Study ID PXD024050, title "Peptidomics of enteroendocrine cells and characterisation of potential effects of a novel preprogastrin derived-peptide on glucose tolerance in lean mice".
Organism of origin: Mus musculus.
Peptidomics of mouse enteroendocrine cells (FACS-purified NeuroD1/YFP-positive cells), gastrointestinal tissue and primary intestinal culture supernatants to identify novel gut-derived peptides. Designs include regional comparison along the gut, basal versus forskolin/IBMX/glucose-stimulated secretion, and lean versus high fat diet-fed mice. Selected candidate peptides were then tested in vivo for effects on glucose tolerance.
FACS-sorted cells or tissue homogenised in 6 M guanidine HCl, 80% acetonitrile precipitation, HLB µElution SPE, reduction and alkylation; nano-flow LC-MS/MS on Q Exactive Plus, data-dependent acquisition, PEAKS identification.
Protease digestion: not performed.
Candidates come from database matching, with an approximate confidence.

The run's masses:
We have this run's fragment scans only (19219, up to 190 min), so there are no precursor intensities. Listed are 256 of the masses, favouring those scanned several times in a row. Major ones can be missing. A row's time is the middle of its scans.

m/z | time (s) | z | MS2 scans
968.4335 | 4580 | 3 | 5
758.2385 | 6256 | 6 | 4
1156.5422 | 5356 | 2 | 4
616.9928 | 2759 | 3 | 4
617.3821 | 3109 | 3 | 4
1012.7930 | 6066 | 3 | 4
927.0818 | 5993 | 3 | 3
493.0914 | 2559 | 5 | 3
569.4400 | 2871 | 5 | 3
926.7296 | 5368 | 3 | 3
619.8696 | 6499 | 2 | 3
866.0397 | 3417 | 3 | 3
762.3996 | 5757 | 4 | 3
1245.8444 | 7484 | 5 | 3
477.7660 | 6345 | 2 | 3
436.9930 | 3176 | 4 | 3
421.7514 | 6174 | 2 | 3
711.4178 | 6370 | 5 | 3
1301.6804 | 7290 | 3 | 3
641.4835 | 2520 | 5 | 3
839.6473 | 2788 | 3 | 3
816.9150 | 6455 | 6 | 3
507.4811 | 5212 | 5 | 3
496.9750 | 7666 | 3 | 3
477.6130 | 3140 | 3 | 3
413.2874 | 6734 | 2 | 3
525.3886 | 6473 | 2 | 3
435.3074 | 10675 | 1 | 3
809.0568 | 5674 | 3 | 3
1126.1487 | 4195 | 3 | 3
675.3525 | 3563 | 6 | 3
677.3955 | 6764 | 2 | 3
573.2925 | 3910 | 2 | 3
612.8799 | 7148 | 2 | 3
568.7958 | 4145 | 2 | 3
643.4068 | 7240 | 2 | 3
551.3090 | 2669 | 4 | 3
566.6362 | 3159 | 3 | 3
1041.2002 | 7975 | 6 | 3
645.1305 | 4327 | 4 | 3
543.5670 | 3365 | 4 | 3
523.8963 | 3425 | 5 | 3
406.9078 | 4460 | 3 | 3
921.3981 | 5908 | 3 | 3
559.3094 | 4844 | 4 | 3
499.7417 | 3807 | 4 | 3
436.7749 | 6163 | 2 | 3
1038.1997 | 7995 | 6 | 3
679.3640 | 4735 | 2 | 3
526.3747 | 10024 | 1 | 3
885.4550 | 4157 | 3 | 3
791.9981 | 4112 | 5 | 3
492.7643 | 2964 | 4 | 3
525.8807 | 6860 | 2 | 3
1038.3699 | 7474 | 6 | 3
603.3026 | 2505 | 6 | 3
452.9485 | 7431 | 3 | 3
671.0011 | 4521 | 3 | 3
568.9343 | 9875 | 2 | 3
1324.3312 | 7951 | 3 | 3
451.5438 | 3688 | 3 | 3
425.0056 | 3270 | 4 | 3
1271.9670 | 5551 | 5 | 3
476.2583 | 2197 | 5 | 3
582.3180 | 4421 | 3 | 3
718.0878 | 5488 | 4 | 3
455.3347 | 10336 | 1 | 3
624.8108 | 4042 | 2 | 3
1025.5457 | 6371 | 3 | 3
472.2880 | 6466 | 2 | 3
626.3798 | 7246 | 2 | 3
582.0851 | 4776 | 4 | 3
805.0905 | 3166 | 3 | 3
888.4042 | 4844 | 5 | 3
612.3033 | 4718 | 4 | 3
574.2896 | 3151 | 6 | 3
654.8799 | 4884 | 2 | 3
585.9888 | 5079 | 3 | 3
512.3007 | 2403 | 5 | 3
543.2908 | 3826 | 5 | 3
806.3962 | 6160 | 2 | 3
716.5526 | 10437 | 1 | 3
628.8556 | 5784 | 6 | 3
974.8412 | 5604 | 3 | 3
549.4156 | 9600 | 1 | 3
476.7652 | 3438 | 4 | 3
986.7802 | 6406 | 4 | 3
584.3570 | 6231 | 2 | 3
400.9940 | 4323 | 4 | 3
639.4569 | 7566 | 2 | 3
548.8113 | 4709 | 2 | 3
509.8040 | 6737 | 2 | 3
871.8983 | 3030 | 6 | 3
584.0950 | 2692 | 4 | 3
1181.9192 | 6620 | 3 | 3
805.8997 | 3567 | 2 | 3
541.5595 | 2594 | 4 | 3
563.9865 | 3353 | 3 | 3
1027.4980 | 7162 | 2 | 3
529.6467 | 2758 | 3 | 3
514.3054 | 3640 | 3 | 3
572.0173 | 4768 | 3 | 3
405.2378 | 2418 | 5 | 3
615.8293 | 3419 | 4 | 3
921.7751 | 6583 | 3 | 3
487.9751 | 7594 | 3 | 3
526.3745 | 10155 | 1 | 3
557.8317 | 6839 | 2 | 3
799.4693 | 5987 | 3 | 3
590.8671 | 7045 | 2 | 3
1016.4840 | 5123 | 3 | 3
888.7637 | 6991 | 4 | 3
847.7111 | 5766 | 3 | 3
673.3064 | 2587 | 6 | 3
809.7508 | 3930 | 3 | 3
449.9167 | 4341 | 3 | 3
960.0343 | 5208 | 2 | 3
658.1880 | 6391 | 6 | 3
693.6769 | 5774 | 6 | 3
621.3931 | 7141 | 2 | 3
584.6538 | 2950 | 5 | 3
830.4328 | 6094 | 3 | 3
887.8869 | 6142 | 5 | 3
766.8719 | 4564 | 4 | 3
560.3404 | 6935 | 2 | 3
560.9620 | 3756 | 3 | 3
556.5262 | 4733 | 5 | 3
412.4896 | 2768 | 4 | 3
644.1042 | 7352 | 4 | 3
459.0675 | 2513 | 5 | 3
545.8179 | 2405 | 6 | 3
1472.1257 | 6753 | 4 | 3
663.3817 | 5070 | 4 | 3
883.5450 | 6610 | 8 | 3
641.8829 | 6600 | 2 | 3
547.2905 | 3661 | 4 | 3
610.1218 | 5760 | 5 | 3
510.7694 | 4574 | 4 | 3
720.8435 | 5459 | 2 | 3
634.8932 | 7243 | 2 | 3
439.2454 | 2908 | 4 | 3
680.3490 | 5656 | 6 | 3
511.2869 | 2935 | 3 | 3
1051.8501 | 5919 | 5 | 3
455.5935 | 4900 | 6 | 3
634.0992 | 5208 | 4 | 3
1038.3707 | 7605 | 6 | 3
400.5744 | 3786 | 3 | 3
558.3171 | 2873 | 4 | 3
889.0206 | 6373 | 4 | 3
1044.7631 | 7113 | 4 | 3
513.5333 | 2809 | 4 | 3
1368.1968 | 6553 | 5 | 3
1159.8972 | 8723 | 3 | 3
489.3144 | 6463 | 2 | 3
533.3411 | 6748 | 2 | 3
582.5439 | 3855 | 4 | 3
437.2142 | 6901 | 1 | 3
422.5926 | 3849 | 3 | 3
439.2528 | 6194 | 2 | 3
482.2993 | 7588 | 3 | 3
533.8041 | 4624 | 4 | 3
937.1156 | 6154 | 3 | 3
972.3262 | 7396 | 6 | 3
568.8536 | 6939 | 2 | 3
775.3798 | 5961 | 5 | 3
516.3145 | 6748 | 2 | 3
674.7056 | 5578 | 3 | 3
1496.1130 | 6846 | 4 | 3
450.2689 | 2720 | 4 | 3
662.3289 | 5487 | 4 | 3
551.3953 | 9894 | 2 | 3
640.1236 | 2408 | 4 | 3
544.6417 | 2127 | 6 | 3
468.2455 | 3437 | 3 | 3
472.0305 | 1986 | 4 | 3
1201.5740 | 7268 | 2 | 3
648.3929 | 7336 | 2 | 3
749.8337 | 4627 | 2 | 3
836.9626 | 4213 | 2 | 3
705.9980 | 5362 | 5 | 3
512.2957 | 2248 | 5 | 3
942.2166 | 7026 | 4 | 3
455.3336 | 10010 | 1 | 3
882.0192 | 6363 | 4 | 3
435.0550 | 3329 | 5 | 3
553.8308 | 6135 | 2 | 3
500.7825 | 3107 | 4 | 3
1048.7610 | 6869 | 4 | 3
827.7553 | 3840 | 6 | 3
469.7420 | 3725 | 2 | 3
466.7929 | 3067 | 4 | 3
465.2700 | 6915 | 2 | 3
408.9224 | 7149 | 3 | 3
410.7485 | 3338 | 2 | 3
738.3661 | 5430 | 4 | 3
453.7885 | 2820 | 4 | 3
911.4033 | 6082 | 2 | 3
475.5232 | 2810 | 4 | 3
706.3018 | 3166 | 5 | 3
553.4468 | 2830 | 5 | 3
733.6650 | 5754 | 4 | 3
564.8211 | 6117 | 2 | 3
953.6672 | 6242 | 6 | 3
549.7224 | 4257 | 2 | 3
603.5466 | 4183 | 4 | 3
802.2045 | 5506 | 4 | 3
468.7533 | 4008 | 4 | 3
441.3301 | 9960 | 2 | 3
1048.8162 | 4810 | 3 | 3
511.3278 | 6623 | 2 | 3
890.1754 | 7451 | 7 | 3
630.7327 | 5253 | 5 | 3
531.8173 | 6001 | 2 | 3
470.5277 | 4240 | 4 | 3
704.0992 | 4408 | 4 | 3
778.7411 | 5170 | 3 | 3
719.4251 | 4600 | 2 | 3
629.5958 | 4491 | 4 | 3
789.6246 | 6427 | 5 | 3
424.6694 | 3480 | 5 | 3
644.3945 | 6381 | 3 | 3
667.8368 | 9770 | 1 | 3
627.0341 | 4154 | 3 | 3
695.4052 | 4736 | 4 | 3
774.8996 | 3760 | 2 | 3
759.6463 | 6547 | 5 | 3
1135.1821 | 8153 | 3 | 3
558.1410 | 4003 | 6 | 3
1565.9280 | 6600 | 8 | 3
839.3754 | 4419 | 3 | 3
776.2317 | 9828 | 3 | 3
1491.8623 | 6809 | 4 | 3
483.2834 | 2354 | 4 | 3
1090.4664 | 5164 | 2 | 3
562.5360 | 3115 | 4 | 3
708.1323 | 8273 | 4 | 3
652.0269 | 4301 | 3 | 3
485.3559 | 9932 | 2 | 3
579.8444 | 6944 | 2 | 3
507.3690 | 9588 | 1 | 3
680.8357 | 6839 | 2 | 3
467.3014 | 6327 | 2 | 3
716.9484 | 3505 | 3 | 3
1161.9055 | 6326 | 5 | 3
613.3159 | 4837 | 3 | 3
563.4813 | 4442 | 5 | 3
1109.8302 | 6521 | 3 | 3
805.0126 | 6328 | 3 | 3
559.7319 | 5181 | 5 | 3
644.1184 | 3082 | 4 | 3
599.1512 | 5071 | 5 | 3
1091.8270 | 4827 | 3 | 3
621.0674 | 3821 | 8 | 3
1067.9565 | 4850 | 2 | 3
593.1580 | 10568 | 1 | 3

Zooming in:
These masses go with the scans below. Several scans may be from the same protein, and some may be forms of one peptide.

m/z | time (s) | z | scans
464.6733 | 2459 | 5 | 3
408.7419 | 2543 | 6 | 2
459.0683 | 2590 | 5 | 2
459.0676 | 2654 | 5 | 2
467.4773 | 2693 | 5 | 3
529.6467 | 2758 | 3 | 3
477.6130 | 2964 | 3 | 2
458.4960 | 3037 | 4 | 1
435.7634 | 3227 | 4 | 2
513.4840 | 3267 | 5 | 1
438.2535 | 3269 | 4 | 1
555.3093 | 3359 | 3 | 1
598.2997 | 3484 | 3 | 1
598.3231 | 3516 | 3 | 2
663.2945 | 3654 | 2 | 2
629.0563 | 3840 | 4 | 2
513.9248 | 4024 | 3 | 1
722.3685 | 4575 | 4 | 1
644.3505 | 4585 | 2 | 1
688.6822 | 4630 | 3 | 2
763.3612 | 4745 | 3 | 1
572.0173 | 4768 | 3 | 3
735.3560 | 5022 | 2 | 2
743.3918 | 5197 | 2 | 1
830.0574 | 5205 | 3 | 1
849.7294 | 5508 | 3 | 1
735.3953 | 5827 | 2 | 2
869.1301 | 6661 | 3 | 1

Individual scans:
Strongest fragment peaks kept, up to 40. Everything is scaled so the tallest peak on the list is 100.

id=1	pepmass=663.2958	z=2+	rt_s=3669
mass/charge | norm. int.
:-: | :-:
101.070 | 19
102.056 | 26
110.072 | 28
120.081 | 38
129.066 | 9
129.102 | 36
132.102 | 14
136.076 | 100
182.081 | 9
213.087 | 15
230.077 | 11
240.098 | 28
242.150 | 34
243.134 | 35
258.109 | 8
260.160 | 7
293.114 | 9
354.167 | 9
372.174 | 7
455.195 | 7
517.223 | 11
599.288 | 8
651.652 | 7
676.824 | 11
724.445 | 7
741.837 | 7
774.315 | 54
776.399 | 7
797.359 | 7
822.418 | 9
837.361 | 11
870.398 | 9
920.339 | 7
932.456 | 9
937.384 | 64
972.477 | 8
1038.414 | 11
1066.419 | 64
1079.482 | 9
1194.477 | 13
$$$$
Sequences that fit:
  NDMRQEYEQL (0.95)
From: Keratin, type I cytoskeletal 9 (KRT9, P35527, Homo sapiens) (or a close relative), a common contaminant
Peak annotations: 101.07 [Imm-Q], 102.06 [Imm-E], 132.10 [y1+], 136.08 [Imm-Y], 230.08 [b2+], 240.10 [internal QE-H2O], 242.15 [y2-H2O+], 243.13 [y2-NH3+], 258.11 [internal QE], 260.16 [y2+], 293.11 [internal EY], 372.17 [y3-NH3+], 517.22 [b4+], 774.32 [b6+], 920.34 [b7-NH3+], 937.38 [b7+], 1066.42 [b8+], 1079.48 [y8-NH3+], 1194.48 [b9+]

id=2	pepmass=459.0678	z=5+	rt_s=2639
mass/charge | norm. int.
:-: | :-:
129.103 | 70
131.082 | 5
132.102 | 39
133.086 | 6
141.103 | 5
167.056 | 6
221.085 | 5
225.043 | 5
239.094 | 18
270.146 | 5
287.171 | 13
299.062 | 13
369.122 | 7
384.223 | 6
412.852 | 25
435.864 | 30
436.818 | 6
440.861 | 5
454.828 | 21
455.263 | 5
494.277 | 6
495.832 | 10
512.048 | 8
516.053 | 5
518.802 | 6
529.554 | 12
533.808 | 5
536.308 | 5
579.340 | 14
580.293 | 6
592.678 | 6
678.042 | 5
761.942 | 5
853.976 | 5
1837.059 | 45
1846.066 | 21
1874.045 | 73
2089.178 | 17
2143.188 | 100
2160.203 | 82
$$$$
Sequences that fit:
  KSAPATGGVKKPHRYRPGTVAL (0.90)
From: Histone H3.1 (H3c1, P68433) (or a close relative)
Peak annotations: 132.10 [y1+], 270.15 [b3-NH3+], 287.17 [b3+], 384.22 [b4+], 455.26 [b5+], 579.34 [y16+++], 761.94 [y13++], 1837.06 [y17+], 2089.18 [b20+], 2143.19 [b21-NH3+], 2160.20 [b21+]

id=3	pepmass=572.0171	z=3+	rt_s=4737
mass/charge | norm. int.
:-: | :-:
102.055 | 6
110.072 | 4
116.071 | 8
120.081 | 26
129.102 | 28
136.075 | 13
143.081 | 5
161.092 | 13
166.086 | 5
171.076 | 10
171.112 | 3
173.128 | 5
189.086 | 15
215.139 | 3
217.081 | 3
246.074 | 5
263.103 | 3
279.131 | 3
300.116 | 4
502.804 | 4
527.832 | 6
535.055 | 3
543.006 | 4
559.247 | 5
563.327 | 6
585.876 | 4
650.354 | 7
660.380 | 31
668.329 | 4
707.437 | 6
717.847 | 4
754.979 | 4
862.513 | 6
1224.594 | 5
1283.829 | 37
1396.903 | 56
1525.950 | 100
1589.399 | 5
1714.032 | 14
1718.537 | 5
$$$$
Sequences that fit:
  STELLIRKLPFQRL (0.90)
From: Histone H3.1 (H3c1, P68433) (or a close relative)
Peak annotations: 102.06 [Imm-E], 120.08 [Imm-F], 161.09 [a2+], 171.08 [b2-H2O+], 189.09 [b2+], 300.12 [b3-H2O+], 527.83 [b9++], 543.01 [y13+++], 563.33 [y4+], 585.88 [y9++], 660.38 [y5+], 1283.83 [y10+], 1396.90 [y11+], 1525.95 [y12+], 1714.03 [p+]

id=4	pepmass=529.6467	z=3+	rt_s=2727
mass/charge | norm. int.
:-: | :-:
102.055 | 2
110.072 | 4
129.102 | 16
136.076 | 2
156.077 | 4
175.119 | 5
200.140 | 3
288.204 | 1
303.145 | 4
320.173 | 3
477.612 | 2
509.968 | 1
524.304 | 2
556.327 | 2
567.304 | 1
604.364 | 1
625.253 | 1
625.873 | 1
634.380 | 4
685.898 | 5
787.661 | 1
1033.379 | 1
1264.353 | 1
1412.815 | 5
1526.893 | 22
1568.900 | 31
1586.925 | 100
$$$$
Sequences that fit:
  RYRPGTVALREIR (0.60)
From: Histone H3.1 (H3c1, P68433) (or a close relative), if the peptide is right
Peak annotations: 102.06 [Imm-E], 136.08 [Imm-Y], 175.12 [y1+], 288.20 [y2+], 303.15 [b2-NH3+], 320.17 [b2+], 477.61 [y12+++], 556.33 [y10++], 625.87 [y11-NH3++], 634.38 [y11++], 1412.82 [b12+], 1586.93 [p+]

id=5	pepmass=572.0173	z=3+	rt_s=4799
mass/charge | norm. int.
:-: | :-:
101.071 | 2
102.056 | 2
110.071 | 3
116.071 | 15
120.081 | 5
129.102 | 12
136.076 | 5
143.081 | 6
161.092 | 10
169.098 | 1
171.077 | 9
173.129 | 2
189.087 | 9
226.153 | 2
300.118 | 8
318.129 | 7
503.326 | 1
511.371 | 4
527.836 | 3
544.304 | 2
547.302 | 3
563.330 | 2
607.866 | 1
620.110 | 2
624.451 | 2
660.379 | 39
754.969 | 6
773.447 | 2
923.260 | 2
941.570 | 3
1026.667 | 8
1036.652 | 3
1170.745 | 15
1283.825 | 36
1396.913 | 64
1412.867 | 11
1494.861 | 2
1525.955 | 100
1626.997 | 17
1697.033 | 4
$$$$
Same precursor as scan 3. Shared peaks include that scan's b2+, b9++, y4+, y5+, y10+, y11+ and y12+.
Sequences that fit:
  STELLIRKLPFQRL (0.99)
From: Histone H3.1 (H3c1, P68433) (or a close relative)
Peak annotations: 101.07 [Imm-Q], 102.06 [Imm-E], 120.08 [Imm-F], 161.09 [a2+], 171.08 [b2-H2O+], 189.09 [b2+], 300.12 [b3-H2O+], 318.13 [b3+], 511.37 [internal LIRK], 527.84 [b9++], 544.30 [b5+], 563.33 [y4+], 660.38 [y5+], 754.97 [y12-NH3++], 941.57 [b8+], 1036.65 [b9-H2O+], 1170.75 [y9+], 1283.83 [y10+], 1396.91 [y11+], 1525.96 [y12+], 1627.00 [y13+]

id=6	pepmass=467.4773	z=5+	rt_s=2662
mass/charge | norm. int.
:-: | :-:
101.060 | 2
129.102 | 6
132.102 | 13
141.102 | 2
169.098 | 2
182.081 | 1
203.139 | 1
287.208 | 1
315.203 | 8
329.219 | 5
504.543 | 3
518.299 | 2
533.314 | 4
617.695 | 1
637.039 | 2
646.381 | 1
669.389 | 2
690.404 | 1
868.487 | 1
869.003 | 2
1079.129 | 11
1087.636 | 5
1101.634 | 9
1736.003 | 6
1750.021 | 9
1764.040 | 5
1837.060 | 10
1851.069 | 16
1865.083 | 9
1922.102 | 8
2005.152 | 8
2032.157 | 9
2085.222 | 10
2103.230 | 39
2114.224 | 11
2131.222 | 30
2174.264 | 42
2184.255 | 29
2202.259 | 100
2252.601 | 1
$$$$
Sequences that fit:
  KPGLSTSATVVIHFLKASPVPAL (0.60)
From: Cadherin-16 (Cdh16, O88338), if the peptide is right
Peak annotations: 132.10 [y1+], 141.10 [internal PA-CO], 169.10 [internal PA], 203.14 [y2+], 617.70 [y18+++], 1101.63 [b22++], 1750.02 [y17+], 1851.07 [y18+], 2103.23 [a21+], 2131.22 [b21+], 2174.26 [a22+], 2184.26 [b22-H2O+], 2202.26 [b22+]

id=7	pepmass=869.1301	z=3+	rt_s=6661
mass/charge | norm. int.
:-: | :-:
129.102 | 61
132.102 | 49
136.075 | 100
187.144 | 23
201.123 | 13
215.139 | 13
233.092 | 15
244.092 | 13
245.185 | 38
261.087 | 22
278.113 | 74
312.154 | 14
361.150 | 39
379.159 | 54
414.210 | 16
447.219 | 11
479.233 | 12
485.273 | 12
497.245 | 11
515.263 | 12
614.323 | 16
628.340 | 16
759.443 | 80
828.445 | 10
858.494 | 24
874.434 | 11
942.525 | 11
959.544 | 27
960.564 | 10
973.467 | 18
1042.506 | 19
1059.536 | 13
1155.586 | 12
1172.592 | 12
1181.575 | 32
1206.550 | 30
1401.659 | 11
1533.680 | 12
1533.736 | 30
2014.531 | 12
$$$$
Sequences that fit:
  YNTIDDLKDQIVDLTVGNNKTLL (0.90)
From: Keratin, type I cytoskeletal 9 (KRT9, P35527, Homo sapiens) (or a close relative), a common contaminant
Peak annotations: 132.10 [y1+], 136.08 [Imm-Y], 187.14 [internal TI-CO], 201.12 [internal TV], 215.14 [internal TI], 244.09 [internal DQ], 245.19 [y2+], 261.09 [b2-NH3+], 278.11 [b2+], 361.15 [b3-H2O+], 379.16 [b3+], 414.21 [internal GNNK], 759.44 [y7+], 858.49 [y8+], 874.43 [b15++], 942.53 [y17++], 959.54 [y9+], 1172.59 [b21-NH3++], 1206.55 [b10+], 1401.66 [b12-NH3+], 1533.74 [b13+]

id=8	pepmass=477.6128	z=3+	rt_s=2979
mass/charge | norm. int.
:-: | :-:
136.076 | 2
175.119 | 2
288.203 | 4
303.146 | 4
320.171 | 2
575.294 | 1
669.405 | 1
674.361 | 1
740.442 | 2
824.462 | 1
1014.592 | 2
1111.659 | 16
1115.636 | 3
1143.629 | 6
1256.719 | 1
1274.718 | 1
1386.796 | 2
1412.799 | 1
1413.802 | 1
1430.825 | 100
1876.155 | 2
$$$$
Sequences that fit:
  YRPGTVALREIR (0.99)
From: Histone H3.1 (H3c1, P68433) (or a close relative)
Peak annotations: 136.08 [Imm-Y], 175.12 [y1+], 288.20 [y2+], 303.15 [b2-NH3+], 320.17 [b2+], 575.29 [b5+], 669.41 [y5-NH3+], 674.36 [b6+], 740.44 [y6-NH3+], 1014.59 [b9+], 1111.66 [y10+], 1115.64 [a10+], 1143.63 [b10+], 1256.72 [b11+], 1430.83 [p+]

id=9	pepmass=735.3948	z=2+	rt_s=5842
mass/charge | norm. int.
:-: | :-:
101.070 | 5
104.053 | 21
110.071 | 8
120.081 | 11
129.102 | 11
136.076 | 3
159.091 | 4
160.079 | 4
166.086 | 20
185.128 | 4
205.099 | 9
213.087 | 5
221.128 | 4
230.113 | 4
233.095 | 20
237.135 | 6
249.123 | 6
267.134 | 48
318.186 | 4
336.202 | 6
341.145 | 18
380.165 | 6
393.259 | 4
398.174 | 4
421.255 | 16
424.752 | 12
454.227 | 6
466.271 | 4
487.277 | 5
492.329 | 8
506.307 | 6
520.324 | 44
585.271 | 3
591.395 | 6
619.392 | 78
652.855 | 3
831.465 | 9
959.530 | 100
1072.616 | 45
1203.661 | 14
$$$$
Sequences that fit:
  IAVHVVPDQLMTF (0.99)
From: Macrophage migration inhibitory factor (Mif, P34884)
Peak annotations: 101.07 [Imm-Q], 104.05 [Imm-M], 110.07 [Imm-H], 120.08 [Imm-F], 166.09 [y1+], 185.13 [b2+], 205.10 [internal MT-CO], 213.09 [internal PD], 233.10 [internal MT], 237.14 [internal VH], 249.12 [y2-H2O+], 267.13 [y2+], 336.20 [internal VHV], 341.15 [internal PDQ], 380.17 [y3-H2O+], 393.26 [a4+], 398.17 [y3+], 421.26 [b4+], 454.23 [internal PDQL], 492.33 [a5+], 520.32 [b5+], 585.27 [internal PDQLM], 591.40 [a6+], 619.39 [b6+], 652.86 [b12++], 831.47 [b8+], 959.53 [b9+], 1072.62 [b10+], 1203.66 [b11+]

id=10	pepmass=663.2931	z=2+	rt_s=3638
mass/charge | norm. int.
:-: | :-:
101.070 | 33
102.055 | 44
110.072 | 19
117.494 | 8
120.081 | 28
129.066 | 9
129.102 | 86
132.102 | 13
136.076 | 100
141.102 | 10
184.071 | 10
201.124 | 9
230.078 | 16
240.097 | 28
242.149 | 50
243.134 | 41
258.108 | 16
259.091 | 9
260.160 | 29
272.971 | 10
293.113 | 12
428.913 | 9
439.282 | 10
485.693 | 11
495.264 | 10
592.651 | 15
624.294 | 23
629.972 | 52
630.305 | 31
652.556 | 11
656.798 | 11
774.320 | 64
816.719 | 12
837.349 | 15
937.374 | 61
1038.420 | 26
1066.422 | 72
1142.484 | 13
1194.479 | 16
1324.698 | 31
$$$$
The same precursor as scan 1. Shared peaks include that scan's b2+, b6+, b7+, b8+, b9+, y1+ and y2+.
Sequences that fit:
  NDMRQEYEQL (0.95)
From: Keratin, type I cytoskeletal 9 (KRT9, P35527, Homo sapiens) (or a close relative), a common contaminant
Peak annotations: 101.07 [Imm-Q], 102.06 [Imm-E], 132.10 [y1+], 136.08 [Imm-Y], 230.08 [b2+], 242.15 [y2-H2O+], 243.13 [y2-NH3+], 260.16 [y2+], 774.32 [b6+], 937.37 [b7+], 1066.42 [b8+], 1194.48 [b9+]

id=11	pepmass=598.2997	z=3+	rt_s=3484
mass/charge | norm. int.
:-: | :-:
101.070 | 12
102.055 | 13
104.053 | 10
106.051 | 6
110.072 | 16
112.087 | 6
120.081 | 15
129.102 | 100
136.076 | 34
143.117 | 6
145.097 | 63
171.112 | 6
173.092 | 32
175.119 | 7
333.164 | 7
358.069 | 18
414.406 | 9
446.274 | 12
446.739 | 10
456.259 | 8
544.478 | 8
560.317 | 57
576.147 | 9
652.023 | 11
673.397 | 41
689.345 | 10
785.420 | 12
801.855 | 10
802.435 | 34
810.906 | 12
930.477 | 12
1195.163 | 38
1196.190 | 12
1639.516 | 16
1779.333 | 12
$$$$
Sequences that fit:
  TANEKSTMQELNSRLA (0.90)
From: Keratin, type I cytoskeletal 9 (KRT9, P35527, Homo sapiens) (or a close relative), a common contaminant
Peak annotations: 101.07 [Imm-Q], 102.06 [Imm-E], 104.05 [Imm-M], 112.09 [Imm-R-NH3], 145.10 [a2+], 173.09 [b2+], 446.27 [y4+], 560.32 [y5+], 673.40 [y6+], 785.42 [y7-NH3+], 802.44 [y7+], 810.91 [y14++]

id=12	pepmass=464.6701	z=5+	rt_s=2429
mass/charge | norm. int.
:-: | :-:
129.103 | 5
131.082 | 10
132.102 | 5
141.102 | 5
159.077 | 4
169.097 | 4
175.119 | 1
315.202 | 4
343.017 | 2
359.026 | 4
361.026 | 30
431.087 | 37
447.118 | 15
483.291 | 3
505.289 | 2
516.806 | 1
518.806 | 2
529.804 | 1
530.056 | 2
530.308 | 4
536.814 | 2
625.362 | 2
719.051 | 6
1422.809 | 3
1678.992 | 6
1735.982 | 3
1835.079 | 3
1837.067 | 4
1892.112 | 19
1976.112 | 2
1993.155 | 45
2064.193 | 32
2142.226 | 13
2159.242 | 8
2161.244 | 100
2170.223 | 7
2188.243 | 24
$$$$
Sequences that fit:
  SAPATGGVKKPHRYRPGTVALR (0.90)
From: Histone H3.1 (H3c1, P68433) (or a close relative)
Peak annotations: 131.08 [a2+], 141.10 [internal AP-CO], 159.08 [b2+], 169.10 [internal AP], 175.12 [y1+], 516.81 [y9++], 1422.81 [y12+], 1678.99 [y14+], 1835.08 [y16+], 1892.11 [y17+], 1993.16 [y18+], 2064.19 [y19+], 2161.24 [y20+]

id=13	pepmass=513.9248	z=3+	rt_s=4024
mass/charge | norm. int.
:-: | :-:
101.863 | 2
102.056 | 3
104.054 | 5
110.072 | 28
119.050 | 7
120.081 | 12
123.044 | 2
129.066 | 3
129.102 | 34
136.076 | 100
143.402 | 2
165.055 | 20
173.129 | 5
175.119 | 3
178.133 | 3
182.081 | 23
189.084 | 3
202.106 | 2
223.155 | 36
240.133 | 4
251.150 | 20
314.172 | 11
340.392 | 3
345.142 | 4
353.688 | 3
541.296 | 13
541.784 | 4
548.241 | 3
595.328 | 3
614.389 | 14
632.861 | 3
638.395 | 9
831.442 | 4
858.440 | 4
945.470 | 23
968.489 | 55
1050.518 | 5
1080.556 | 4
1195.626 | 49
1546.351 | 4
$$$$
Sequences that fit:
  HISPDRVYINYY (0.99)
From: Macrophage migration inhibitory factor (Mif, P34884)
Peak annotations: 110.07 [Imm-H], 136.08 [Imm-Y], 182.08 [y1+], 223.16 [a2+], 251.15 [b2+], 345.14 [y2+], 353.69 [b6++], 541.30 [b9++], 968.49 [b8+], 1195.63 [b10+]

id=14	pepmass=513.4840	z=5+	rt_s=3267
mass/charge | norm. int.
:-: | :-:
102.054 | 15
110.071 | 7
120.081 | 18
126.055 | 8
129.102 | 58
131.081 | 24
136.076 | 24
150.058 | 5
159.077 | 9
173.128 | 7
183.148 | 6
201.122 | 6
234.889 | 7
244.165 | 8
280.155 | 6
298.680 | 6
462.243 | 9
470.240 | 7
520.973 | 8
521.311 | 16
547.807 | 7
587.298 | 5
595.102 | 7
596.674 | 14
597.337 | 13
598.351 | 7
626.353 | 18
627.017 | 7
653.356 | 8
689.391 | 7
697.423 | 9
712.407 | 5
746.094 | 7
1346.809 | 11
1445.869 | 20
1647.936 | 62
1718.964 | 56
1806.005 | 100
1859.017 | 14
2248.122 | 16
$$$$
Sequences that fit:
  SARFPQASASDVVVVHGRRTPIGR (0.90)
From: 3-ketoacyl-CoA thiolase A, peroxisomal (Acaa1a, Q921H8)
Peak annotations: 110.07 [Imm-H], 120.08 [Imm-F], 131.08 [a2+], 159.08 [b2+], 280.16 [b5++], 462.24 [b4+], 520.97 [y14+++], 626.35 [y18+++], 1346.81 [y12+], 1445.87 [y13+], 1647.94 [y15+], 1718.96 [y16+], 1806.01 [y17+], 1859.02 [y18-H2O+]

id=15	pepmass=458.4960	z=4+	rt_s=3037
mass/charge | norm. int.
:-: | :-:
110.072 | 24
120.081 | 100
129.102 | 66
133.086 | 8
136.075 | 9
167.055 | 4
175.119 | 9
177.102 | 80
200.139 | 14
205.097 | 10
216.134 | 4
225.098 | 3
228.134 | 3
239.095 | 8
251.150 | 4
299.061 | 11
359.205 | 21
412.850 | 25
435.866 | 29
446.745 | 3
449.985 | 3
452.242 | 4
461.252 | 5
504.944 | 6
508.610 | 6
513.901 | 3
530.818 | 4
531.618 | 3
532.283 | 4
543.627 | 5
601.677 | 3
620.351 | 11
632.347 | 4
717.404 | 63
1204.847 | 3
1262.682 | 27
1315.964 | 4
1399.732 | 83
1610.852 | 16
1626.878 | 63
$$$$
Sequences that fit:
  GFNLHSDKSKPGQFIR (0.99)
From: Na(+)/H(+) exchange regulatory cofactor NHE-RF1 (Nherf1, P70441)
Peak annotations: 110.07 [Imm-H], 120.08 [Imm-F], 175.12 [y1+], 177.10 [a2+], 200.14 [internal NL-CO], 205.10 [b2+], 216.13 [internal KS], 225.10 [internal HS], 228.13 [internal NL], 251.15 [internal LH], 359.21 [y6++], 504.94 [y13+++], 530.82 [y9++], 620.35 [y5+], 717.40 [y6+], 1262.68 [y11+], 1399.73 [y12+], 1626.88 [y14+]

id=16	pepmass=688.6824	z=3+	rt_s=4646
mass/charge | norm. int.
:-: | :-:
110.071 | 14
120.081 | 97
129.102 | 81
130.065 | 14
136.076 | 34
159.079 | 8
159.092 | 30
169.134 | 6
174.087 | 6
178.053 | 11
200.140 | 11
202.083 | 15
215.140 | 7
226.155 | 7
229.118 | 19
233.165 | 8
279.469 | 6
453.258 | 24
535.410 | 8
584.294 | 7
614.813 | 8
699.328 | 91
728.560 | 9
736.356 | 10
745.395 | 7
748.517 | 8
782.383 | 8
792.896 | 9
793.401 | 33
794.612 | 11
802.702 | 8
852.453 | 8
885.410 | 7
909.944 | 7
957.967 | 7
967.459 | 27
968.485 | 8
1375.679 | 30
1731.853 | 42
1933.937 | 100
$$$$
Sequences that fit:
  RAPQMDWSKKNELFSNL (0.99)
From: Na(+)/H(+) exchange regulatory cofactor NHE-RF1 (Nherf1, P70441)
Peak annotations: 120.08 [Imm-F], 159.09 [Imm-W], 174.09 [internal SN-CO], 202.08 [internal SN], 229.12 [y2-NH3+], 453.26 [b4+], 584.29 [b5+], 614.81 [b10++], 736.36 [b12++], 792.90 [b13++], 909.94 [b15++], 957.97 [b16-H2O++], 1731.85 [b14+]

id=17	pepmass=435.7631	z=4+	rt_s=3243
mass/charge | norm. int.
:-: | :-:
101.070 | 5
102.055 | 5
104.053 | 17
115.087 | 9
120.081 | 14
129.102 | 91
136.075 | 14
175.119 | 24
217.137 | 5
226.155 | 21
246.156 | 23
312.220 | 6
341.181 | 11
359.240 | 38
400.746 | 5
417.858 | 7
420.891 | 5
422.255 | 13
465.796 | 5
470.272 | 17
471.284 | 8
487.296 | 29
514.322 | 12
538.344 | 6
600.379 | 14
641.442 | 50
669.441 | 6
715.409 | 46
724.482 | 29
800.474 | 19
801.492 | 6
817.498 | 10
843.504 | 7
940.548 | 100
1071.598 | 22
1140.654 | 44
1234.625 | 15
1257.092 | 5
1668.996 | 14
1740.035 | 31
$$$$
Sequences that fit:
  AKRVTIMPKDIQLAR (0.99)
From: Histone H3.1 (H3c1, P68433) (or a close relative)
Peak annotations: 101.07 [Imm-Q], 104.05 [Imm-M], 175.12 [y1+], 226.16 [internal PK], 246.16 [y2+], 341.18 [internal PKD], 359.24 [y3+], 400.75 [b7++], 422.26 [y7++], 470.27 [y4-NH3+], 487.30 [y4+], 538.34 [b5-H2O+], 600.38 [y5+], 641.44 [a6+], 669.44 [b6+], 715.41 [y6+], 800.47 [b7+], 843.50 [y7+], 940.55 [y8+], 1071.60 [y9+], 1140.65 [b10+], 1669.00 [y14+], 1740.04 [p+]

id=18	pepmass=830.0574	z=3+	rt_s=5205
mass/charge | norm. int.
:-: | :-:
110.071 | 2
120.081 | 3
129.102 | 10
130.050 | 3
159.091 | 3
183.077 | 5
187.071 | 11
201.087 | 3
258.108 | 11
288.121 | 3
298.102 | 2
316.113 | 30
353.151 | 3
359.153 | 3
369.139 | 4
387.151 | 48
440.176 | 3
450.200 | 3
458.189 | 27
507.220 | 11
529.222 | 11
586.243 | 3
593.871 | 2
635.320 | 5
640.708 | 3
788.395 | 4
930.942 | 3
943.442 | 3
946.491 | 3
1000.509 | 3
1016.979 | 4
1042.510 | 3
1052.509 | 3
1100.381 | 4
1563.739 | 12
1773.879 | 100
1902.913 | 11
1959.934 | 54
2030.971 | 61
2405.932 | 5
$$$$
Sequences that fit:
  [Acetyl]-SADAAAGEPLPRLC[Carbamidomethyl]C[Carbamidomethyl]LEKGPNGY (0.99)
From: Na(+)/H(+) exchange regulatory cofactor NHE-RF1 (Nherf1, P70441)
Peak annotations: 130.05 [b1+], 183.08 [b2-H2O+], 187.07 [internal AD], 201.09 [b2+], 258.11 [internal ADA], 288.12 [a3+], 298.10 [b3-H2O+], 316.11 [b3+], 353.15 [y3+], 359.15 [a4+], 369.14 [b4-H2O+], 387.15 [b4+], 440.18 [b5-H2O+], 450.20 [y4+], 458.19 [b5+], 507.22 [y5+], 529.22 [b6+], 586.24 [b7+], 635.32 [y6+], 943.44 [y16-NH3++], 1042.51 [y19-H2O++], 1563.74 [y13+], 1773.88 [y15+], 1902.91 [y16+], 1959.93 [y17+], 2030.97 [y18+]

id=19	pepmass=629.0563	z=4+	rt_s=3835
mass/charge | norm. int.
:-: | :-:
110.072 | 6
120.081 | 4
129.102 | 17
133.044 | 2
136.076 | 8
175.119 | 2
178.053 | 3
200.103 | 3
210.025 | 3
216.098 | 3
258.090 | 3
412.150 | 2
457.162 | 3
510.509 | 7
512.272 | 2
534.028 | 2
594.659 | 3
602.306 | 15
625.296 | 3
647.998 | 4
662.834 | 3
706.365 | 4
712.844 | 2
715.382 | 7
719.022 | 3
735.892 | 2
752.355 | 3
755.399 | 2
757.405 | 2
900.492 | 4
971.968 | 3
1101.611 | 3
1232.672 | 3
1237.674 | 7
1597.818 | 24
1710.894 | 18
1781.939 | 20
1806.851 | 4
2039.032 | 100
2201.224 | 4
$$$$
Sequences that fit:
  SGTNDPC[Carbamidomethyl]ALC[Carbamidomethyl]SLHSIGKIGGAQNR (0.90)
From: Macrophage migration inhibitory factor (Mif, P34884)
Peak annotations: 110.07 [Imm-H], 133.04 [Imm-C(cam)], 175.12 [y1+], 200.10 [internal AQ], 216.10 [internal TN], 258.09 [internal PC[Carbamidomethyl]], 457.16 [b5-H2O+], 594.66 [y17+++], 602.31 [y6+], 648.00 [y18+++], 715.38 [y7+], 900.49 [y9+], 1237.67 [y12+], 1597.82 [y15+], 1710.89 [y16+], 1781.94 [y17+], 2039.03 [y19+]

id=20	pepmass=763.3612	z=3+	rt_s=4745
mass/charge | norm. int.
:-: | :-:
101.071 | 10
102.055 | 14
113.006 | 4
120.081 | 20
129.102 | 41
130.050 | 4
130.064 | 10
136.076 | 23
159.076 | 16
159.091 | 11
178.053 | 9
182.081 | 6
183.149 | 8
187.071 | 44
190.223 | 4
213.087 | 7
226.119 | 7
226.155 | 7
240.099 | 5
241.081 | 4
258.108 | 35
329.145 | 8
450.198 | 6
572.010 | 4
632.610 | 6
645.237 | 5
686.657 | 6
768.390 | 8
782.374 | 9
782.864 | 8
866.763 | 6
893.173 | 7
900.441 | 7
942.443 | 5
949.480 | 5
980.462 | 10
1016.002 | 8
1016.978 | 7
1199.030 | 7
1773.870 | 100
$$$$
Compared with scan 18, this peptide measures about 200.09 Da lighter. Shared peaks include that scan's y4+ and y15+. Shifted by that mass: that scan's b5+ to 258.11 (b3+ here).
Sequences that fit:
  DAAAGEPLPRLC[Carbamidomethyl]C[Carbamidomethyl]LEKGPNGY (0.90)
From: Na(+)/H(+) exchange regulatory cofactor NHE-RF1 (Nherf1, P70441)
Peak annotations: 102.06 [Imm-E], 136.08 [Imm-Y], 159.08 [a2+], 182.08 [y1+], 187.07 [b2+], 240.10 [b3-H2O+], 258.11 [b3+], 329.15 [b4+], 450.20 [y4+], 782.37 [y13++], 980.46 [y17++], 1016.00 [y18++], 1016.98 [b19-NH3++], 1773.87 [y15+]

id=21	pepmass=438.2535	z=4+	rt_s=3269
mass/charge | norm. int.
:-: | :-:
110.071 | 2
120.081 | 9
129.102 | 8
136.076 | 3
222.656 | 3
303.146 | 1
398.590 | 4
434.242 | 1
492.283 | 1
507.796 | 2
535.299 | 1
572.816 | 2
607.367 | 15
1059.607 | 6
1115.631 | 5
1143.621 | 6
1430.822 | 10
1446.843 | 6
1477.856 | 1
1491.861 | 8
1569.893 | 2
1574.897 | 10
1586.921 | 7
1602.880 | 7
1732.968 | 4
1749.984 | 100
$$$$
Compared with scan 8, the neutral mass is about 319.17 Da heavier. Shared peaks include that scan's b10+. Shifted by that mass: that scan's y2+ to 607.37 (y4+ here), y10+ to 1430.82 (y12+ here).
Sequences that fit:
  YRPGTVALREIRRY (0.90)
From: Histone H3.1 (H3c1, P68433) (or a close relative)
Peak annotations: 136.08 [Imm-Y], 303.15 [b2-NH3+], 507.80 [b9++], 607.37 [y4+], 1059.61 [y8-NH3+], 1115.63 [a10+], 1143.62 [b10+], 1430.82 [y12+], 1569.89 [y13-NH3+], 1586.92 [y13+], 1749.98 [p+]

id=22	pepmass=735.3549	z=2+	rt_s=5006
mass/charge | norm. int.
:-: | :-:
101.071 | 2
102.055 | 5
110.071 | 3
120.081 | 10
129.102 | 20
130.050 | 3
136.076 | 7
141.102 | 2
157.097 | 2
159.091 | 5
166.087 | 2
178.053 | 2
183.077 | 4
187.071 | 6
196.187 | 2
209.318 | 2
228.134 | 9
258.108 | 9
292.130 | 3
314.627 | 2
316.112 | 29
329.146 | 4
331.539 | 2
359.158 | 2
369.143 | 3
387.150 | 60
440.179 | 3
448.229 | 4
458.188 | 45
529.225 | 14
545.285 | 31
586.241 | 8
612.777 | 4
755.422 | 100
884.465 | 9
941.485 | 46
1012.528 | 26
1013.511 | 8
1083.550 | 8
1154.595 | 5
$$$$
Against scan 18, the neutral mass is about 1018.46 Da lighter. The peaks in common include that scan's b1+, b3+, b4+, b5+, b6+ and b7+. Moved by the same mass: that scan's y13+ to 545.29 (y4+ here), y15+ to 755.42 (y6+ here), y16+ to 884.47 (y7+ here), y17+ to 941.49 (y8+ here), y18+ to 1012.53 (y9+ here).
Sequences that fit:
  [Acetyl]-SADAAAGEPLPRLC[Carbamidomethyl] (0.99)
From: Na(+)/H(+) exchange regulatory cofactor NHE-RF1 (Nherf1, P70441)
Peak annotations: 102.06 [a1+], 130.05 [b1+], 183.08 [b2-H2O+], 187.07 [internal AD], 258.11 [internal ADA], 292.13 [y2+], 316.11 [b3+], 329.15 [internal ADAA], 369.14 [b4-H2O+], 387.15 [b4+], 440.18 [b5-H2O+], 448.23 [y3+], 458.19 [b5+], 529.23 [b6+], 545.29 [y4+], 586.24 [b7+], 755.42 [y6+], 884.47 [y7+], 941.49 [y8+], 1012.53 [y9+], 1083.55 [y10+], 1154.60 [y11+]

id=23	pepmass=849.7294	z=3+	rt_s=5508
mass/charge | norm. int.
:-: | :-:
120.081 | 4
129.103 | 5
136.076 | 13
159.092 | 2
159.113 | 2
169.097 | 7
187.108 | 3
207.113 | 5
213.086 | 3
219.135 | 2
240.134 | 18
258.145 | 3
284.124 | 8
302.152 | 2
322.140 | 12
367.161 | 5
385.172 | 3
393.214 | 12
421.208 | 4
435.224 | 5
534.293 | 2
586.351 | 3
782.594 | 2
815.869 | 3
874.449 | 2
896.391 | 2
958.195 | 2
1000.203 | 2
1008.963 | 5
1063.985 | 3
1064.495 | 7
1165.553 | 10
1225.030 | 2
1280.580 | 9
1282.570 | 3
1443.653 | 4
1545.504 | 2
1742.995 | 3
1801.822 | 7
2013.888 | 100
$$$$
Sequences that fit:
  VSAYIPDATWYDYETGEKRPW (0.99)
From: Sucrase-isomaltase, intestinal (Sis, F8VQM5)
Peak annotations: 136.08 [Imm-Y], 159.09 [Imm-W], 159.11 [a2+], 169.10 [b2-H2O+], 187.11 [b2+], 213.09 [internal PD], 240.13 [b3-H2O+], 258.15 [b3+], 284.12 [internal PDA], 302.15 [y2+], 322.14 [internal SAY], 385.17 [internal PDAT], 393.21 [a4+], 421.21 [b4+], 435.22 [internal SAYI], 534.29 [b5+], 586.35 [y4+], 1063.99 [y17++], 1165.55 [y9+], 1280.58 [y10+], 1443.65 [y11+], 1801.82 [y14+], 2013.89 [y16+]

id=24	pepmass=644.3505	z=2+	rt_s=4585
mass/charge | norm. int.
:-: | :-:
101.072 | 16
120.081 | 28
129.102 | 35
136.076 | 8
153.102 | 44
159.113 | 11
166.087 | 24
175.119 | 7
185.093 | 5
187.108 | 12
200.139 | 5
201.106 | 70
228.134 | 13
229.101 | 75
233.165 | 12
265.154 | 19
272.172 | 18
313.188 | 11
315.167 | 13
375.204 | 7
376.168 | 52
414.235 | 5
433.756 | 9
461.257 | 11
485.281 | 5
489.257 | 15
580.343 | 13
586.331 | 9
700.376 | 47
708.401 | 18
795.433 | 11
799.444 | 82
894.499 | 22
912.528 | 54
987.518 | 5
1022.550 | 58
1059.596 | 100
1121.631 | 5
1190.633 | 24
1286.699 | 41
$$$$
Sequences that fit:
  PMFIVNTNVPR (0.99)
From: Macrophage migration inhibitory factor (Mif, P34884)
Peak annotations: 120.08 [Imm-F], 175.12 [y1+], 201.11 [a2+], 229.10 [b2+], 272.17 [y2+], 315.17 [internal VNT], 376.17 [b3+], 461.26 [a4+], 485.28 [y4+], 489.26 [b4+], 586.33 [y5+], 700.38 [y6+], 799.44 [y7+], 912.53 [y8+], 1059.60 [y9+], 1190.63 [y10+]
Likely also present: PSKGPLQSVQVF, charge 2, m/z 643.86; its peaks: 166.09 [y1+], 185.09 [b2+], 265.15 [y2+], 313.19 [b3+], 580.34 [b6+], 708.40 [b7+], 795.43 [b8+], 894.50 [b9+], 1121.63 [b11+]

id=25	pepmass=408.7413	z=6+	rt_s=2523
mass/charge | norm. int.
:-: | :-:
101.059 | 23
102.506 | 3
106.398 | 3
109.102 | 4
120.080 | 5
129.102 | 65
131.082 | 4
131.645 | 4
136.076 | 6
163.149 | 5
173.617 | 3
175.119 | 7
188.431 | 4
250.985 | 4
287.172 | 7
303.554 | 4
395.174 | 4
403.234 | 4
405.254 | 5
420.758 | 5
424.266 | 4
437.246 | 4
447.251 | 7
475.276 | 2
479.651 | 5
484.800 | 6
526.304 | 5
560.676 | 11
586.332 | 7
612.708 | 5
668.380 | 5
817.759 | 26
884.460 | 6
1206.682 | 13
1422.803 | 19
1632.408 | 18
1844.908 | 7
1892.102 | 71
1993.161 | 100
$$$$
Relative to scan 12, the neutral mass is about 128.09 Da heavier. Shared peaks include scan 12's y1+, y12+, y17+ and y18+. Shifted by that mass: scan 12's b2+ to 287.17 (b3+ here).
Sequences that fit:
  KSAPATGGVKKPHRYRPGTVALR (0.60)
From: Histone H3.1 (H3c1, P68433) (or a close relative), if the peptide is right
Peak annotations: 136.08 [Imm-Y], 175.12 [y1+], 287.17 [b3+], 437.25 [b5-H2O+], 586.33 [y10-NH3++], 1422.80 [y12+], 1892.10 [y17+], 1993.16 [y18+]

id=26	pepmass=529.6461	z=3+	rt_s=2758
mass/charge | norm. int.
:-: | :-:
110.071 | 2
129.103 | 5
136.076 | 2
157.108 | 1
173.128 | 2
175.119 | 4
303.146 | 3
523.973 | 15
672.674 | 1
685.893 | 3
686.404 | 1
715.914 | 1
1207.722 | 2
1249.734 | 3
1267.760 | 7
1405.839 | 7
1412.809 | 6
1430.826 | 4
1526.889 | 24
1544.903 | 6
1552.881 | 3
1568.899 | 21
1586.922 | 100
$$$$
Relative to scan 8, this peptide measures about 156.10 Da heavier. Shared peaks include that scan's y1+. Shifted by that mass: scan 8's b11+ to 1412.81 (b12+ here), y10+ to 1267.76 (y11+ here).
Sequences that fit:
  RYRPGTVALREIR (0.90)
From: Histone H3.1 (H3c1, P68433) (or a close relative)
Peak annotations: 136.08 [Imm-Y], 157.11 [y1-H2O+], 175.12 [y1+], 303.15 [b2-NH3+], 523.97 [p-NH3+++], 715.91 [y12++], 1267.76 [y11+], 1412.81 [b12+], 1430.83 [y12+], 1586.92 [p+]

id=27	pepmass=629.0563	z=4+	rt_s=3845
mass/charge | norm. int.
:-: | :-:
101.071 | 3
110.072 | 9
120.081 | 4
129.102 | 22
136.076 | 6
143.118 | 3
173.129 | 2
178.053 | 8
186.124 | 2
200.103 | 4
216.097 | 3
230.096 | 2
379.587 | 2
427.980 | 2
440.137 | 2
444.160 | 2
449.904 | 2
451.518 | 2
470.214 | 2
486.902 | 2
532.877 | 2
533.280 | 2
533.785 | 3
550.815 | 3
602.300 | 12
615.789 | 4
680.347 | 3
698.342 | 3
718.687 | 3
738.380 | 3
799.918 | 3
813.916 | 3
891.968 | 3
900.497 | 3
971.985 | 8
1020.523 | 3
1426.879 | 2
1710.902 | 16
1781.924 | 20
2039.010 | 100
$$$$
Same precursor as scan 19 and at about the same time. Shared peaks include that scan's y6+, y9+, y16+, y17+ and y19+.
Sequences that fit:
  SGTNDPC[Carbamidomethyl]ALC[Carbamidomethyl]SLHSIGKIGGAQNR (0.90)
From: Macrophage migration inhibitory factor (Mif, P34884)
Peak annotations: 101.07 [Imm-Q], 110.07 [Imm-H], 186.12 [internal GK], 200.10 [internal AQ], 216.10 [internal TN], 533.28 [y15+++], 550.82 [y11++], 602.30 [y6+], 680.35 [y19+++], 718.69 [y20+++], 900.50 [y9+], 1710.90 [y16+], 1781.92 [y17+], 2039.01 [y19+]

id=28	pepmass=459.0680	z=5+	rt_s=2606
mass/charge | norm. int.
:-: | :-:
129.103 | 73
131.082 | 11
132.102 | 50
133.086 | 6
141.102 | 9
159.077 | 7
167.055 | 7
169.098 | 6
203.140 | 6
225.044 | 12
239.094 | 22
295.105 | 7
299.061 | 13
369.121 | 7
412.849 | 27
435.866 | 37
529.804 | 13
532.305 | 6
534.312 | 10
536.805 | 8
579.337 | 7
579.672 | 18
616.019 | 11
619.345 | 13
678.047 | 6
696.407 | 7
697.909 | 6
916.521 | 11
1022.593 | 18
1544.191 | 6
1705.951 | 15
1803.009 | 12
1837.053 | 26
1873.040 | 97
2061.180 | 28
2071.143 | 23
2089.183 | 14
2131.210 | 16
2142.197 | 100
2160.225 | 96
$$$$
Same precursor as scan 2. The peaks in common include that scan's b20+, b21+, y1+, y16+++ and y17+.
Sequences that fit:
  KSAPATGGVKKPHRYRPGTVAL (0.90)
From: Histone H3.1 (H3c1, P68433) (or a close relative)
Peak annotations: 132.10 [y1+], 203.14 [y2+], 579.34 [y16+++], 696.41 [y7-NH3+], 697.91 [y12++], 916.52 [b17++], 1837.05 [y17+], 2061.18 [a20+], 2071.14 [b20-H2O+], 2089.18 [b20+], 2142.20 [b21-H2O+], 2160.23 [b21+]

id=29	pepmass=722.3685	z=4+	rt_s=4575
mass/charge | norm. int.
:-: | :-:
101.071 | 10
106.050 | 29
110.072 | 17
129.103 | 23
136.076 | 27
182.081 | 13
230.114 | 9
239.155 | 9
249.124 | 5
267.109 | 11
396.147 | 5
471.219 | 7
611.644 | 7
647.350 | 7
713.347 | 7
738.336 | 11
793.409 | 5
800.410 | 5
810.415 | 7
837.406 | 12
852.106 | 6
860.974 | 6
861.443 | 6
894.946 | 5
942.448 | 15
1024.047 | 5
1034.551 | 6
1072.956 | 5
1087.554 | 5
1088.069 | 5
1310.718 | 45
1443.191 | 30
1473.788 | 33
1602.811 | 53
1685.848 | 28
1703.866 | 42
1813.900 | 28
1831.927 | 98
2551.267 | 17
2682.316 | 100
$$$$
Sequences that fit:
  IAKNRKDIENQYETQITQIEHEVS (0.90)
From: Keratin, type I cytoskeletal 9 (KRT9, P35527, Homo sapiens) (or a close relative), a common contaminant
Peak annotations: 101.07 [Imm-Q], 106.05 [y1+], 110.07 [Imm-H], 136.08 [Imm-Y], 230.11 [internal TQ], 267.11 [internal EH], 396.15 [internal EHE], 471.22 [y4+], 647.35 [b11-NH3++], 713.35 [y6+], 793.41 [b13-NH3++], 942.45 [y8+], 1087.55 [b18++], 1310.72 [b11+], 1473.79 [b12+], 1602.81 [b13+], 1685.85 [b14-H2O+], 1703.87 [b14+], 1813.90 [b15-H2O+], 1831.93 [b15+], 2682.32 [b22+]

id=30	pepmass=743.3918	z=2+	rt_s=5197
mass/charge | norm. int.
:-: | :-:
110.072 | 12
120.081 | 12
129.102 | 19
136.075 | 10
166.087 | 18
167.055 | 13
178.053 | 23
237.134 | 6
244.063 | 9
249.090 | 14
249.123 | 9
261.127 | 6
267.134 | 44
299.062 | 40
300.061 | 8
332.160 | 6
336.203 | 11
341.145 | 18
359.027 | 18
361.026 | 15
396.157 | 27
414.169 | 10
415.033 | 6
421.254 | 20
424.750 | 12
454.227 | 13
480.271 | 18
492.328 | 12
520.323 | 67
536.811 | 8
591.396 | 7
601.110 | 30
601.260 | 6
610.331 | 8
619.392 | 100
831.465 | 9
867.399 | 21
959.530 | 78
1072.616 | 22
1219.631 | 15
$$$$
Compared with scan 9, the neutral mass is about 15.99 Da heavier. Recurring here: that scan's b4+, b5+, b6+, b8+, b9+, b10+, y1+ and y2+. Shifted by that mass: that scan's b11+ to 1219.63, y3+ to 414.17.
Sequences that fit:
  IAVHVVPDQLM[Oxidation]TF (0.99)
From: Macrophage migration inhibitory factor (Mif, P34884)
Peak annotations: 110.07 [Imm-H], 120.08 [Imm-F], 166.09 [y1+], 237.13 [internal VH], 249.09 [internal M[Oxidation]T], 249.12 [y2-H2O+], 261.13 [internal LM[Oxidation]], 267.13 [y2+], 336.20 [internal VHV], 341.15 [internal PDQ], 396.16 [y3-H2O+], 414.17 [y3+], 421.25 [b4+], 454.23 [internal PDQL], 480.27 [b9++], 492.33 [a5+], 520.32 [b5+], 536.81 [b10++], 591.40 [a6+], 601.26 [internal PDQLM[Oxidation]], 610.33 [b11++], 619.39 [b6+], 831.47 [b8+], 867.40 [y7+], 959.53 [b9+], 1072.62 [b10+], 1219.63 [b11+]

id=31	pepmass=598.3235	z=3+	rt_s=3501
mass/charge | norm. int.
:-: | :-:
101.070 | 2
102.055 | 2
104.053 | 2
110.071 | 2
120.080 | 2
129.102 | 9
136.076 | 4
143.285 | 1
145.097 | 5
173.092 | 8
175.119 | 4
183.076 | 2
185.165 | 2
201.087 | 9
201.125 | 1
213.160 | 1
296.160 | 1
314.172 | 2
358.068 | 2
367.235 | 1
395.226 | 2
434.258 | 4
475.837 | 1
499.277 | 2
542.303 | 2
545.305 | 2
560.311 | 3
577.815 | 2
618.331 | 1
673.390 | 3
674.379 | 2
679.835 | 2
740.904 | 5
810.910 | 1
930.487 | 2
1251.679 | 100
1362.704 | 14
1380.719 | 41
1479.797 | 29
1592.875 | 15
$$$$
Sequences that fit:
  EALVEPASESPRPALAR (0.99)
From: Na(+)/H(+) exchange regulatory cofactor NHE-RF1 (Nherf1, P70441)
Peak annotations: 102.06 [a1+], 173.09 [a2+], 175.12 [y1+], 183.08 [b2-H2O+], 185.17 [internal LV-CO], 201.09 [b2+], 213.16 [internal LV], 296.16 [b3-H2O+], 314.17 [b3+], 395.23 [b4-H2O+], 434.26 [y8++], 542.30 [y10++], 577.82 [y11++], 1251.68 [y12+], 1362.70 [y13-H2O+], 1380.72 [y13+], 1479.80 [y14+], 1592.88 [y15+]

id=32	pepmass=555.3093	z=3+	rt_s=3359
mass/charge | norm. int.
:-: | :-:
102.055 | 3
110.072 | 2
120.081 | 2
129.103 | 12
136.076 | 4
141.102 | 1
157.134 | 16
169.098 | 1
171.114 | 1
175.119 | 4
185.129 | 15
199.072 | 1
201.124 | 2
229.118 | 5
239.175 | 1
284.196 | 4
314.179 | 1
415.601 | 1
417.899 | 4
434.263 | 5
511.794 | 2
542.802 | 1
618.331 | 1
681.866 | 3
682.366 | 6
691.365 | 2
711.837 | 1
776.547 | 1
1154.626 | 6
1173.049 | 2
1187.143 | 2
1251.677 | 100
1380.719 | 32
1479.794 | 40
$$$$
Compared with scan 31, the neutral mass is about 129.04 Da lighter. Recurring here: that scan's y1+, y8++, y12+, y13+ and y14+. Shifted by that mass: that scan's b3+ to 185.13 (b2+ here).
Sequences that fit:
  ALVEPASESPRPALAR (0.90)
From: Na(+)/H(+) exchange regulatory cofactor NHE-RF1 (Nherf1, P70441)
Peak annotations: 102.06 [Imm-E], 141.10 [internal PA-CO], 157.13 [a2+], 169.10 [internal PA], 175.12 [y1+], 185.13 [b2+], 201.12 [internal VE-CO], 229.12 [internal VE], 284.20 [b3+], 434.26 [y8++], 681.87 [y13-H2O++], 1154.63 [y11+], 1251.68 [y12+], 1380.72 [y13+], 1479.79 [y14+]

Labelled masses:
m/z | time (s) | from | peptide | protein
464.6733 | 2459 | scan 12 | SAPATGGVKKPHRYRPGTVALR | H3c1 (or a close relative)
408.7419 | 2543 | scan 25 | KSAPATGGVKKPHRYRPGTVALR (uncertain) | H3c1 (or a close relative), if the peptide is right
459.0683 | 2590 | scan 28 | KSAPATGGVKKPHRYRPGTVAL | H3c1 (or a close relative)
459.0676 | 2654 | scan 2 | KSAPATGGVKKPHRYRPGTVAL | H3c1 (or a close relative)
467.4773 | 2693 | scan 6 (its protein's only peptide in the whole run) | KPGLSTSATVVIHFLKASPVPAL (uncertain) | Cdh16, if the peptide is right (rests on one peptide)
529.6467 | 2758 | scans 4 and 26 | RYRPGTVALREIR | H3c1 (or a close relative)
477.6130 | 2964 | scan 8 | YRPGTVALREIR | H3c1 (or a close relative)
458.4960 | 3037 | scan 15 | GFNLHSDKSKPGQFIR | Nherf1
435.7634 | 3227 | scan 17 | AKRVTIMPKDIQLAR | H3c1 (or a close relative)
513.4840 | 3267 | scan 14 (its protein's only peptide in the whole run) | SARFPQASASDVVVVHGRRTPIGR | Acaa1a (rests on one peptide)
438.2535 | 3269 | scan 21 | YRPGTVALREIRRY | H3c1 (or a close relative)
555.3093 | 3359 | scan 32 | ALVEPASESPRPALAR | Nherf1
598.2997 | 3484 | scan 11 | TANEKSTMQELNSRLA | KRT9 of Homo sapiens (or a close relative), a contaminant
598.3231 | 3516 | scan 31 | EALVEPASESPRPALAR | Nherf1
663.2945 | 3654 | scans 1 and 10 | NDMRQEYEQL | KRT9 of Homo sapiens (or a close relative), a contaminant
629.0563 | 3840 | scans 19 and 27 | SGTNDPC[Carbamidomethyl]ALC[Carbamidomethyl]SLHSIGKIGGAQNR | Mif
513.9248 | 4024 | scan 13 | HISPDRVYINYY | Mif
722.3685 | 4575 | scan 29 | IAKNRKDIENQYETQITQIEHEVS | KRT9 of Homo sapiens (or a close relative), a contaminant
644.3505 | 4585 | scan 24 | PMFIVNTNVPR | Mif
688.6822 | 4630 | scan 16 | RAPQMDWSKKNELFSNL | Nherf1
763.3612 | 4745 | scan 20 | DAAAGEPLPRLC[Carbamidomethyl]C[Carbamidomethyl]LEKGPNGY | Nherf1
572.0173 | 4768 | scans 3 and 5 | STELLIRKLPFQRL | H3c1 (or a close relative)
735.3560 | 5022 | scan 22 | [Acetyl]-SADAAAGEPLPRLC[Carbamidomethyl] | Nherf1
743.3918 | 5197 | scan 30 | IAVHVVPDQLM[Oxidation]TF | Mif
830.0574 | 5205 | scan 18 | [Acetyl]-SADAAAGEPLPRLC[Carbamidomethyl]C[Carbamidomethyl]LEKGPNGY | Nherf1
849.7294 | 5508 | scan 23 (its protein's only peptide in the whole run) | VSAYIPDATWYDYETGEKRPW | Sis (rests on one peptide)
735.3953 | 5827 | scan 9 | IAVHVVPDQLMTF | Mif
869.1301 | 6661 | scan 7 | YNTIDDLKDQIVDLTVGNNKTLL | KRT9 of Homo sapiens (or a close relative), a contaminant

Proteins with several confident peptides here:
- Scans 1, 7, 10, 11 and 29: 4 peptides of Keratin, type I cytoskeletal 9 (KRT9, P35527, Homo sapiens), a common contaminant. These scans cover residues 150-165, 205-227 and 324-357 of its 623 residues.
- Scans 2, 3, 5, 8, 12, 17, 21, 26 and 28: 7 peptides of Histone H3.1 (H3c1, P68433). These scans cover residues 28-55, 58-71 and 115-129 of its 136 residues. Each could also come from a close relative. Scans 4 and 25 may belong here too.
- Scans 9, 13, 19, 24, 27 and 30: 4 peptides of Macrophage migration inhibitory factor (Mif, P34884). These scans cover residues 2-12, 38-74 and 89-100 of its 115 residues.
- Scans 15, 16, 18, 20, 22, 31 and 32: 7 peptides of Na(+)/H(+) exchange regulatory cofactor NHE-RF1 (Nherf1, P70441). These scans cover residues 2-24, 160-175, 266-282 and 339-355 of its 355 residues.